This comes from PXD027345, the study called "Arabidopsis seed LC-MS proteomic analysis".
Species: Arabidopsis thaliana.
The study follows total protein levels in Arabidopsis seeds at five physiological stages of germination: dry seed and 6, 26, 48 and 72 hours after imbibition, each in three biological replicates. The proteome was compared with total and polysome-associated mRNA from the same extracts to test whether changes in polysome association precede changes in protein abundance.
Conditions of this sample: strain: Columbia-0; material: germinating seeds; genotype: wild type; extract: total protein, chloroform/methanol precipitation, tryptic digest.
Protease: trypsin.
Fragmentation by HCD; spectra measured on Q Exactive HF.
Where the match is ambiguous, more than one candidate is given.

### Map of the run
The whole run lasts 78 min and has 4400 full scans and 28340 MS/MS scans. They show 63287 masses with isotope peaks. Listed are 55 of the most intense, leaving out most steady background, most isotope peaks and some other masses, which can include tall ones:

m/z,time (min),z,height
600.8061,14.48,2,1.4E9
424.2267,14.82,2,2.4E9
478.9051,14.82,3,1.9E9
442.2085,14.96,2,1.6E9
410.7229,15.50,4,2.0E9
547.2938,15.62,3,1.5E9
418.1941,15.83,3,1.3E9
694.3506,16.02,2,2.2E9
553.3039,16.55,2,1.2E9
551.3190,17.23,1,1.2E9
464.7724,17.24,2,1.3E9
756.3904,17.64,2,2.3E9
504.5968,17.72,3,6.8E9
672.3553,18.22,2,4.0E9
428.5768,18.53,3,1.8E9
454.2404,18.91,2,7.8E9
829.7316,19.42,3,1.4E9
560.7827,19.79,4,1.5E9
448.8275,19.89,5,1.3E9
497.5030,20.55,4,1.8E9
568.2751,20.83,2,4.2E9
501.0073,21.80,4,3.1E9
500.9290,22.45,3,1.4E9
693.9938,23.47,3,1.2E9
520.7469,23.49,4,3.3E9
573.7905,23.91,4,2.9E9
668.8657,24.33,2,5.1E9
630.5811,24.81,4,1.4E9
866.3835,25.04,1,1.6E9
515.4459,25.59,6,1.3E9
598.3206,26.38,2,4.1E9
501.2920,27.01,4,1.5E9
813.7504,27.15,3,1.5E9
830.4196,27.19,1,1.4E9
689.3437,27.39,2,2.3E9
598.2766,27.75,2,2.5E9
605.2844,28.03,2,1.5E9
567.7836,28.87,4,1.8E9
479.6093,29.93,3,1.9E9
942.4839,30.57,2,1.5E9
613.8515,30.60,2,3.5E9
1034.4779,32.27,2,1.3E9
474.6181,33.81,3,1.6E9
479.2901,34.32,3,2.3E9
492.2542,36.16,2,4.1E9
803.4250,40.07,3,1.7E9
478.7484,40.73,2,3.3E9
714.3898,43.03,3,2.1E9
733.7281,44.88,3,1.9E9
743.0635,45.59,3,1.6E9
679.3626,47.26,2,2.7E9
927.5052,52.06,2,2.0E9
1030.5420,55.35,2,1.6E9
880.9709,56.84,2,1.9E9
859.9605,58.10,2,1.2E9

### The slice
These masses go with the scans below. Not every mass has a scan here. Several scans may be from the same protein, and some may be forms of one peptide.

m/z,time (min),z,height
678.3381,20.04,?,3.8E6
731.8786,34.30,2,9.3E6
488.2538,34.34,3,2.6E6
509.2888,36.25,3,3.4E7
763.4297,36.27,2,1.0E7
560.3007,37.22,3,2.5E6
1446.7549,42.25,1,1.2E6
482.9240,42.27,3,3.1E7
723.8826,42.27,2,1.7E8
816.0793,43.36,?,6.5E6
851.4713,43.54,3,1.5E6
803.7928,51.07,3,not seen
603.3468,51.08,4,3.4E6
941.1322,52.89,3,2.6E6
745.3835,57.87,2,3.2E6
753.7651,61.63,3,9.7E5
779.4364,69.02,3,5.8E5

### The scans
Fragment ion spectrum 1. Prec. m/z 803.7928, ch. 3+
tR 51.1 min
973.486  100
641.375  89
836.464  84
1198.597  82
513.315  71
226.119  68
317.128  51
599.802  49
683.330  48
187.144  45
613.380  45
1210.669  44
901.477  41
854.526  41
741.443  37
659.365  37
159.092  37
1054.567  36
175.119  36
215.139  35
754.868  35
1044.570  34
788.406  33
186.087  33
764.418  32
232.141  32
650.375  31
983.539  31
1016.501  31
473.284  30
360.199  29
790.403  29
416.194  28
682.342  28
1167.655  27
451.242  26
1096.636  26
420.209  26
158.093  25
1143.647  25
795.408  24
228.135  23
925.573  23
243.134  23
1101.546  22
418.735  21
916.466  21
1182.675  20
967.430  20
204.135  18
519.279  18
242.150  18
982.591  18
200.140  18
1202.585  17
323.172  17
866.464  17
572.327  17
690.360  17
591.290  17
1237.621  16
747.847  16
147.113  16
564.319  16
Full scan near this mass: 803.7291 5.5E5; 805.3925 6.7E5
Sequence: TLTEKPFGIGVVLAFPHDLNIK
Chance of being right: 0.90
Peak assignments: {"y1": 147.113, "y7": 836.464, "y7(2+)": 418.735, "y8": 983.539, "y9": 1054.567, "y10": 1167.655, "b2": 215.139, "b10": 1044.570, "b11": 1143.647, "b11(2+)": 572.327, "y9-NH3(2+)": 519.279, "a2": 187.144}

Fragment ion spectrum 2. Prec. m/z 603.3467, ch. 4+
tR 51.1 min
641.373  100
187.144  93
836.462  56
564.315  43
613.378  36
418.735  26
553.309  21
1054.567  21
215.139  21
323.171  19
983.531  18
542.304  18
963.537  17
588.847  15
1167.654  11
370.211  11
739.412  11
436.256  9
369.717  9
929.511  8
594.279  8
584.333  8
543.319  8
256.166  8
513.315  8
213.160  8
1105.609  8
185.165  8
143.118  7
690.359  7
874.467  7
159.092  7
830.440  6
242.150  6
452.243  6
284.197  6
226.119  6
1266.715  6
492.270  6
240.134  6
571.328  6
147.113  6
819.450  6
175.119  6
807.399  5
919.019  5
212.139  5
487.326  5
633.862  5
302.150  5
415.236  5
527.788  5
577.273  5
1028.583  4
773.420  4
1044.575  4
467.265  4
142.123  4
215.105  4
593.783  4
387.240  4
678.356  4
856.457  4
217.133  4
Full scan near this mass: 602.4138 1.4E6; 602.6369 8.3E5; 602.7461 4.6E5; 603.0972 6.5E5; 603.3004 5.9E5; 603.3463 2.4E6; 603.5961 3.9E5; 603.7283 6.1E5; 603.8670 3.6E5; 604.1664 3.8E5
Sequence: TLTEKPFGIGVVLAFPHDLNIK as its M+1 isotope
Chance of being right: 0.99
Peak assignments: {"y1": 147.113, "y4": 487.326, "y6": 739.412, "y6(2+)": 370.211, "y7": 836.462, "y7(2+)": 418.735, "y8": 983.531, "y8(2+)": 492.270, "y9": 1054.567, "y9(2+)": 527.788, "y10": 1167.654, "y10(2+)": 584.333, "y11": 1266.715, "y11(2+)": 633.862, "y17(2+)": 919.019, "b2": 215.139, "b8": 874.467, "b10": 1044.575, "b8-H2O": 856.457, "a2": 187.144, "int(VL-CO)": 185.165, "int(VL)": 213.160, "int(GVV)": 256.166, "int(VLA)": 284.197, "int(PFG)": 302.150, "int(PFGI)": 415.236, "int(PFGIGV)": 571.328, "int(PHDLN)": 577.273, "int(PHDLNI)": 690.359}

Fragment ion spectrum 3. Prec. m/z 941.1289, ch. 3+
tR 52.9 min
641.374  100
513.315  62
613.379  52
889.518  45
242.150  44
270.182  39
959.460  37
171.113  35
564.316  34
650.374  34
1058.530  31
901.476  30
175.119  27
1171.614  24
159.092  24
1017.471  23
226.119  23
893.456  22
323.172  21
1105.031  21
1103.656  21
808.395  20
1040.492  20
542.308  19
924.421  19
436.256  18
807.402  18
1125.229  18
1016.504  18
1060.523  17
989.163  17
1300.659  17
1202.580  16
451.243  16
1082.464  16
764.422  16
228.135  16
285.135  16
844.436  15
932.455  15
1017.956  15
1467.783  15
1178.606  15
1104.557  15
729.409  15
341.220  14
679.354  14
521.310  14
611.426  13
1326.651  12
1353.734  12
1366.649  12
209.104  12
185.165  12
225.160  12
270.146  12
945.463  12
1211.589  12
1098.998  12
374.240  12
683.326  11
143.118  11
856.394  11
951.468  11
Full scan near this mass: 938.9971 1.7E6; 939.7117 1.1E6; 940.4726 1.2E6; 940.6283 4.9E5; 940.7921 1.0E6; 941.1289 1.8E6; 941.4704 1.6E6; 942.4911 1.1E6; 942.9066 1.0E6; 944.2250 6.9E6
Sequence: VAVLQLYWGDC(cam)SQELVDDAHFAGVK as its M+1 isotope
Chance of being right: 0.95
Peak assignments: {"y4": 374.240, "y5": 521.310, "y7": 729.409, "y8": 844.436, "y9": 959.460, "y10": 1058.530, "y11": 1171.614, "y12": 1300.659, "y17(2+)": 924.421, "y18(2+)": 1017.471, "y19(2+)": 1098.998, "b2": 171.113, "b3": 270.182, "a2": 143.118, "int(AGV)": 228.135, "int(VLQ)": 341.220, "imm. W": 159.092}

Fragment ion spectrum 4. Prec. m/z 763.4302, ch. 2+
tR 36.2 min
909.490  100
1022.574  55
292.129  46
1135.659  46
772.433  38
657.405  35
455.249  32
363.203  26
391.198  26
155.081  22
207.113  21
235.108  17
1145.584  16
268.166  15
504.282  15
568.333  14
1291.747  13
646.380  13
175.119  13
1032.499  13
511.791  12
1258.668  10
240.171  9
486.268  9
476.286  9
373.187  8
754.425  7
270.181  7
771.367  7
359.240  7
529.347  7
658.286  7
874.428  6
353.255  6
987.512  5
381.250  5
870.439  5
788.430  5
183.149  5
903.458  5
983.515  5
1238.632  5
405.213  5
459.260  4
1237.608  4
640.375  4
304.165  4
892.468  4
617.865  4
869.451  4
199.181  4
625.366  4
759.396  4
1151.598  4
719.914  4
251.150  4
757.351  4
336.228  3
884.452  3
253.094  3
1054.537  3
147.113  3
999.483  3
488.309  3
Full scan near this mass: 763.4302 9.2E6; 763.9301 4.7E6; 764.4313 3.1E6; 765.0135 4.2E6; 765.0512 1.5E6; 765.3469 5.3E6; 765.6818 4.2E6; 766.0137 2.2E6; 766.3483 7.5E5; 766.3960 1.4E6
Sequence: SFGVLIHDQGIALR
Chance of being right: 0.99
Peak assignments: {"y1": 175.119, "y3": 359.240, "y5": 529.347, "y6": 657.405, "y7": 772.433, "y8": 909.490, "y8(2+)": 455.249, "y9": 1022.574, "y9(2+)": 511.791, "y10": 1135.659, "y10(2+)": 568.333, "y11(2+)": 617.865, "y12": 1291.747, "y12(2+)": 646.380, "y13(2+)": 719.914, "b2": 235.108, "b3": 292.129, "b4": 391.198, "b5": 504.282, "b7": 754.425, "b8": 869.451, "b10": 1054.537, "y6-NH3": 640.375, "y8-NH3": 892.468, "b4-H2O": 373.187, "b5-H2O": 486.268, "a2": 207.113, "a4": 363.203, "a5": 476.286, "int(IH)": 251.150, "int(HD)": 253.094, "int(GVL)": 270.181, "int(FGV)": 304.165}

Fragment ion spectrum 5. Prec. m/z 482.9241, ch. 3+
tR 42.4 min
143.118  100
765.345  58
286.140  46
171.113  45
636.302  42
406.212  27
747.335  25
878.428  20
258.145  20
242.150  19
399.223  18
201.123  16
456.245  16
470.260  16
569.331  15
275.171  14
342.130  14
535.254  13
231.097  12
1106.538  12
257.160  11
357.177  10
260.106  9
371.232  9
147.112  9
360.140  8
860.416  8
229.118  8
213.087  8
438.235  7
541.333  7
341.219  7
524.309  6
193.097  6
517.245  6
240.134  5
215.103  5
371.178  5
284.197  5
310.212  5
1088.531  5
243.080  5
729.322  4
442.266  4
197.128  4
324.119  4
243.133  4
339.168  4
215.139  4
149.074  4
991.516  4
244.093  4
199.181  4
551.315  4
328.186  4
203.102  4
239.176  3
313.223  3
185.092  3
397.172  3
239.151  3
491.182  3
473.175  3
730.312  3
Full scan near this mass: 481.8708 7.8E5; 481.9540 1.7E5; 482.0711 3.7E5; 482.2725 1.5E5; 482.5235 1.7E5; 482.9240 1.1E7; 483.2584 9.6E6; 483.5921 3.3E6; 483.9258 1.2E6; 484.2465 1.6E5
Sequence: GLAVDIIETEMQK
Chance of being right: 0.99
Peak assignments: {"y1": 147.112, "y2": 275.171, "y3": 406.212, "y4": 535.254, "y5": 636.302, "y6": 765.345, "y7": 878.428, "y8": 991.516, "y9": 1106.538, "b2": 171.113, "b3": 242.150, "b4": 341.219, "b5": 456.245, "b6": 569.331, "y2-H2O": 257.160, "y2-NH3": 258.145, "y4-H2O": 517.245, "y6-H2O": 747.335, "y7-H2O": 860.416, "y9-H2O": 1088.531, "b5-H2O": 438.235, "b6-H2O": 551.315, "a2": 143.118, "a4": 313.223, "a6": 541.333, "int(DI-CO)": 201.123, "int(ET-CO)": 203.102, "int(ET-H2O)": 213.087, "int(VD)": 215.103, "int(IE-CO)": 215.139, "int(DI)": 229.118, "int(ET)": 231.097, "int(IE)": 243.133, "int(MQ)": 260.106, "int(LAV)": 284.197, "int(AVD)": 286.140, "int(VDI)": 328.186, "int(ETE-H2O)": 342.130, "int(ETE)": 360.140, "int(LAVD)": 399.223, "int(ETEM)": 491.182}

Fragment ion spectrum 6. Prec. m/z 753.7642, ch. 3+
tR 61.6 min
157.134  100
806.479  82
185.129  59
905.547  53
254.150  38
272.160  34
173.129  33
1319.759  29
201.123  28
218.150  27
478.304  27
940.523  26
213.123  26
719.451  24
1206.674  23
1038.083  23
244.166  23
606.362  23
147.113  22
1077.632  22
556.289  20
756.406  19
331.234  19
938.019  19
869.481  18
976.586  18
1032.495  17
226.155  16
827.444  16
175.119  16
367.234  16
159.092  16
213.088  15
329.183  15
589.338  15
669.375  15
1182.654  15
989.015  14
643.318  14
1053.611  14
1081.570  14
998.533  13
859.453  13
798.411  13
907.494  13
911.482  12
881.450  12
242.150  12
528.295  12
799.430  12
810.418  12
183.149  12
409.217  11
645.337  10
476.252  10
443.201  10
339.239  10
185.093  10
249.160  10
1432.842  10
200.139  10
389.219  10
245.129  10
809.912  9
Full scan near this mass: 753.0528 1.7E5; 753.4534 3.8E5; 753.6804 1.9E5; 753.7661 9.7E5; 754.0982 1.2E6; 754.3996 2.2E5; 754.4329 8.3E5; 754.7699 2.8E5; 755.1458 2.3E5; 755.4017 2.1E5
Sequence: ALSIFGTHIIETAVSLQFLAK
Chance of being right: 0.99
Peak assignments: {"y1": 147.113, "y2": 218.150, "y3": 331.234, "y4": 478.304, "y5": 606.362, "y6": 719.451, "y7": 806.479, "y8": 905.547, "y9": 976.586, "y10": 1077.632, "y11": 1206.674, "y12": 1319.759, "y13": 1432.842, "y17(2+)": 938.019, "y19(2+)": 1038.083, "b2": 185.129, "b3": 272.160, "b6": 589.338, "b8": 827.444, "b9": 940.523, "b10": 1053.611, "b11": 1182.654, "y2-H2O": 200.139, "y2-NH3": 201.123, "b3-H2O": 254.150, "b4-H2O": 367.234, "a2": 157.134, "a3": 244.166, "int(LQ)": 242.150, "int(SLQ)": 329.183, "int(LQF)": 389.219, "int(GTHI)": 409.217, "int(FGTH)": 443.201, "int(SLQF)": 476.252}

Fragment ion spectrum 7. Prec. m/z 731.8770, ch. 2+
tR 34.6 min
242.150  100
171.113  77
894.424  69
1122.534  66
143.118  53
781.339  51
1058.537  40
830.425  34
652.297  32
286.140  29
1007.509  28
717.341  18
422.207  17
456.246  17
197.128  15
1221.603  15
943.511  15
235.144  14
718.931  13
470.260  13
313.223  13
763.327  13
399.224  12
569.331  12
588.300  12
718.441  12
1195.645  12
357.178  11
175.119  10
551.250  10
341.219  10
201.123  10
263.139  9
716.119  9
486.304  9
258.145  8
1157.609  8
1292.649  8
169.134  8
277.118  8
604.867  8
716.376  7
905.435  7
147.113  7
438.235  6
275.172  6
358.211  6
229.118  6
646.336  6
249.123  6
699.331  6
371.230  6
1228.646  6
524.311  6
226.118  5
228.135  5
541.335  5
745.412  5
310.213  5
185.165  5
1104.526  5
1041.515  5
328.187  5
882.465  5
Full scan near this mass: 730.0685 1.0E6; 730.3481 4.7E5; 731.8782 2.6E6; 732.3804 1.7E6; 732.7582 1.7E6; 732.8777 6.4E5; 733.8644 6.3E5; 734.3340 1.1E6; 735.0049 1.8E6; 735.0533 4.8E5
Against scan 5, this peptide measures about 15.99 Da heavier. Shared peaks include that scan's b2, b3, b4, b5, b6, y1 and y2. Shifted by that mass: that scan's y3 to 422.207, y4 to 551.250, y5 to 652.297, y6 to 781.339, y7 to 894.424.
Sequence: GLAVDIIETEM(ox)QK
Chance of being right: 0.99
Peak assignments: {"y1": 147.113, "y2": 275.172, "y3": 422.207, "y4": 551.250, "y5": 652.297, "y6": 781.339, "y7": 894.424, "y8": 1007.509, "y9": 1122.534, "y10": 1221.603, "y11": 1292.649, "b2": 171.113, "b3": 242.150, "b4": 341.219, "b5": 456.246, "b6": 569.331, "y2-NH3": 258.145, "y3-CH4SO": 358.211, "y5-CH4SO": 588.300, "y6-CH4SO": 717.341, "y6-H2O": 763.327, "y7-CH4SO": 830.425, "y8-CH4SO": 943.511, "y9-CH4SO": 1058.537, "y9-H2O": 1104.526, "y10-CH4SO": 1157.609, "y11-CH4SO": 1228.646, "b5-H2O": 438.235, "a2": 143.118, "a4": 313.223, "a6": 541.335, "int(DI-CO)": 201.123, "int(DI)": 229.118, "int(AVD)": 286.140, "int(VDI)": 328.187, "int(LAVD)": 399.224}

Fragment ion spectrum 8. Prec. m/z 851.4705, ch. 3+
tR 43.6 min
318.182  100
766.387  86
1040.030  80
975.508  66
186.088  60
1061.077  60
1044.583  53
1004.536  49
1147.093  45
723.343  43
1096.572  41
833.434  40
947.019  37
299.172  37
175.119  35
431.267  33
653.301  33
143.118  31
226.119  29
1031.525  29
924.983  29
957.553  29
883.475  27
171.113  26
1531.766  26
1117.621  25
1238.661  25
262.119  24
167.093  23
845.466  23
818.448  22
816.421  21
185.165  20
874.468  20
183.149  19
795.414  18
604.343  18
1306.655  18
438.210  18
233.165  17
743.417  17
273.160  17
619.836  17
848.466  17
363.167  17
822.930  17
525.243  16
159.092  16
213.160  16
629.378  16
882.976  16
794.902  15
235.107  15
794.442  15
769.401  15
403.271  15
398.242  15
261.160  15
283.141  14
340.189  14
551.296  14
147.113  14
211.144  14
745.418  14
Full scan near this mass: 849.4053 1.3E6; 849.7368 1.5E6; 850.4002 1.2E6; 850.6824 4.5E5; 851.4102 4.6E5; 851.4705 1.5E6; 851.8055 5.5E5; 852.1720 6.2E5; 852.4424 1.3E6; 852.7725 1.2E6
Sequence: GLFIIDK(cm)EGVIQHSTINNLGIGR
Chance of being right: 0.35
Peak assignments: {"y1": 175.119, "y6": 629.378, "y7": 743.417, "y9": 957.553, "y10": 1044.583, "b2": 171.113, "b3": 318.182, "b4": 431.267, "b7": 845.466, "b9": 1031.525, "a2": 143.118, "a4": 403.271, "int(GVIQ)": 398.242}

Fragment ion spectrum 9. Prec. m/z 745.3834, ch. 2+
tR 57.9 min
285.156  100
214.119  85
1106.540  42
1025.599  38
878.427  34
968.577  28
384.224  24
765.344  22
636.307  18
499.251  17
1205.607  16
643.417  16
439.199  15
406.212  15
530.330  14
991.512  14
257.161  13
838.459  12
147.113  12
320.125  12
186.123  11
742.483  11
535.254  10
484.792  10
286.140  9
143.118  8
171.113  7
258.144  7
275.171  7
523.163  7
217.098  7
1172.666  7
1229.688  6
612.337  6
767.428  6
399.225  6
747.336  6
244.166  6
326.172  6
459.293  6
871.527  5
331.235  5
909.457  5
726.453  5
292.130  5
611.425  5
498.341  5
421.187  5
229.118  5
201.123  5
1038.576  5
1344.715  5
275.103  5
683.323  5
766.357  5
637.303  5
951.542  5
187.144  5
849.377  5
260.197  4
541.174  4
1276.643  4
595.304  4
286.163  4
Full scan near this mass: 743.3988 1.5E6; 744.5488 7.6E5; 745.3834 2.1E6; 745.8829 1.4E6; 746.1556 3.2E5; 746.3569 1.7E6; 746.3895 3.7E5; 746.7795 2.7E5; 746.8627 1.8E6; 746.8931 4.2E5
Compared with scan 5, the neutral mass is about 43.00 Da heavier. The peaks in common include scan 5's y2, y3, y4, y5, y6, y7, y8 and y9. Moved by the same mass: that scan's b2 to 214.119, b3 to 285.156, b4 to 384.224, b5 to 499.251, b6 to 612.337.
Sequence: (carb)-GLAVDIIETEMQK
Chance of being right: 0.90
Peak assignments: {"y1": 147.113, "y2": 275.171, "y3": 406.212, "y4": 535.254, "y5": 636.307, "y6": 765.344, "y7": 878.427, "y8": 991.512, "y9": 1106.540, "y10": 1205.607, "y11": 1276.643, "b2": 214.119, "b3": 285.156, "b4": 384.224, "b5": 499.251, "b6": 612.337, "y2-NH3": 258.144, "y6-H2O": 747.336, "a2": 186.123, "a3": 257.161, "int(AV-CO)": 143.118, "int(AV)": 171.113, "int(DI-CO)": 201.123, "int(DI)": 229.118, "int(AVD)": 286.140, "int(LAVD)": 399.225}

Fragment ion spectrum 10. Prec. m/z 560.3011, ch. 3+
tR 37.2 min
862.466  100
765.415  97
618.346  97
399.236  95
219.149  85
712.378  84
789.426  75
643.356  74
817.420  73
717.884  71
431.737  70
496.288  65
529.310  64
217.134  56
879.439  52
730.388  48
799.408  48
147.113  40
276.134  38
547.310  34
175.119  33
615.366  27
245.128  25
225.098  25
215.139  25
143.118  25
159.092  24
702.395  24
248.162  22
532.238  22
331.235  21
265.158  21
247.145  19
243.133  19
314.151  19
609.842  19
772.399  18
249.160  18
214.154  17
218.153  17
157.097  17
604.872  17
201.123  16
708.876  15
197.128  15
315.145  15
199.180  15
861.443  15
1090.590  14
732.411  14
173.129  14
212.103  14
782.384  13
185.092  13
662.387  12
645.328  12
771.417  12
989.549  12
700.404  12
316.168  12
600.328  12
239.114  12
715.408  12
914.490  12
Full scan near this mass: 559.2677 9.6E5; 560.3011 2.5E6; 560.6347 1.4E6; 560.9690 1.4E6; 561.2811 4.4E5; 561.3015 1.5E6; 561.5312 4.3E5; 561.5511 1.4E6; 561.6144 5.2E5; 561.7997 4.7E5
Sequence: RIEPFSSPFATDLAK
Chance of being right: 0.99
Peak assignments: {"y1": 147.113, "y2": 218.153, "y3": 331.235, "y5": 547.310, "y6": 618.346, "y7": 765.415, "y8": 862.466, "y8(2+)": 431.737, "b3": 399.236, "b4": 496.288, "b5": 643.356, "b6": 730.388, "b7": 817.420, "y2-NH3": 201.123, "b6-H2O": 712.378, "b7-H2O": 799.408, "a5": 615.366, "a6": 702.395, "a7": 789.426, "int(SP-CO)": 157.097, "int(SP)": 185.092, "int(IE-CO)": 215.139, "int(PF-CO)": 217.134, "int(IE)": 243.133, "int(PF)": 245.128, "int(PFA)": 316.168, "int(PFATD)": 532.238, "int(PFATDL)": 645.328}

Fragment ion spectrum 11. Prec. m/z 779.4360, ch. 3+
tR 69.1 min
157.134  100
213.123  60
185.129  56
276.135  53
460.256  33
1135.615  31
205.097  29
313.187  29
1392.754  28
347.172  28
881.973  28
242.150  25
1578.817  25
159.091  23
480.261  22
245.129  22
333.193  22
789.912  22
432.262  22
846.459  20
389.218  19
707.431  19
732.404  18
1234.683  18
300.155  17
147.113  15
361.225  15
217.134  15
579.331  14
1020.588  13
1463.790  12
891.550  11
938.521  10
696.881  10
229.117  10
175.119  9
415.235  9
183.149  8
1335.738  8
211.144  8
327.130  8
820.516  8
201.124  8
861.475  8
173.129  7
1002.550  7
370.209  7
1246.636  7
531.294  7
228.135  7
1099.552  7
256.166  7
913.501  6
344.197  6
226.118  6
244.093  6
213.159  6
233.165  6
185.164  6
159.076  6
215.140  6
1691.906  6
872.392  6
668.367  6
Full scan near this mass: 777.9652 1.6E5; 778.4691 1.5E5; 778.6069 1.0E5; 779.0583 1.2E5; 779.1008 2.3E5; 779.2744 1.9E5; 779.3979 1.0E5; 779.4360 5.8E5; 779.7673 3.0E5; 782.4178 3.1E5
Sequence: AIFGAIAIDAGTVDEAIKVFWK as its M+1 isotope
Chance of being right: 0.99
Peak assignments: {"y1": 147.113, "y2": 333.193, "y3": 480.261, "y4": 579.331, "y5": 707.431, "y6": 820.516, "y7": 891.550, "y8": 1020.588, "y9": 1135.615, "y10": 1234.683, "y11": 1335.738, "y11(2+)": 668.367, "y12": 1392.754, "y12(2+)": 696.881, "y13": 1463.790, "y13(2+)": 732.404, "y14": 1578.817, "y14(2+)": 789.912, "y15": 1691.906, "y15(2+)": 846.459, "y16(2+)": 881.973, "y17(2+)": 938.521, "y19(2+)": 1002.550, "b2": 185.129, "b4": 389.218, "b5": 460.256, "a2": 157.134, "a4": 361.225, "a5": 432.262, "int(GT)": 159.076, "int(TV-CO)": 173.129, "int(TV)": 201.124, "int(FG)": 205.097, "int(ID)": 229.117, "int(GAI)": 242.150, "int(DAG)": 244.093, "int(AIA)": 256.166, "int(FGA)": 276.135, "int(AID)": 300.155, "int(GAIA)": 313.187, "imm. W": 159.091}

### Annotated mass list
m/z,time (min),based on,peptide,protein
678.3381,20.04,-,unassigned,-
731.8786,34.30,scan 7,GLAVDIIETEM(ox)QK,OBAP2A
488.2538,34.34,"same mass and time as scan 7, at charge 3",GLAVDIIETEM(ox)QK,OBAP2A
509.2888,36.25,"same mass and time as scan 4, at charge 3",SFGVLIHDQGIALR,BAS1
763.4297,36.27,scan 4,SFGVLIHDQGIALR,BAS1
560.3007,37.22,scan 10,RIEPFSSPFATDLAK,NFD2
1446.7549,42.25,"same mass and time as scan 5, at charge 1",GLAVDIIETEMQK,OBAP2A
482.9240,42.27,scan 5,GLAVDIIETEMQK,OBAP2A
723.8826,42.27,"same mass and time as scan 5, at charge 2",GLAVDIIETEMQK,OBAP2A
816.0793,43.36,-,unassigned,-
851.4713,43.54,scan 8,GLFIIDK(cm)EGVIQHSTINNLGIGR (only a guess),"BAS1 (or a close relative), if the peptide is right"
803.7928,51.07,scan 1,TLTEKPFGIGVVLAFPHDLNIK,Uncharacterized protein (A0A654GDX4)
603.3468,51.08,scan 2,TLTEKPFGIGVVLAFPHDLNIK as its M+1 isotope,Uncharacterized protein (A0A654GDX4)
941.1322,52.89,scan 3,VAVLQLYWGDC(cam)SQELVDDAHFAGVK as its M+1 isotope,Uncharacterized protein (A0A654GDX4)
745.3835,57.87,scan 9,(carb)-GLAVDIIETEMQK,OBAP2A
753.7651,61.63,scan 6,ALSIFGTHIIETAVSLQFLAK,NFD2
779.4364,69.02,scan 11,AIFGAIAIDAGTVDEAIKVFWK as its M+1 isotope,NFD2

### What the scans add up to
- Scans 1, 2 and 3: 2 peptides of Uncharacterized protein (At5g64250, A0A654GDX4). These scans cover residues 58-79 and 86-110 of its 333 residues.
- Scans 6, 10 and 11: 3 peptides of Protein NUCLEAR FUSION DEFECTIVE 2 (NFD2, Q9FYL8). These scans cover residues 36-50, 81-101 and 157-178 of its 191 residues.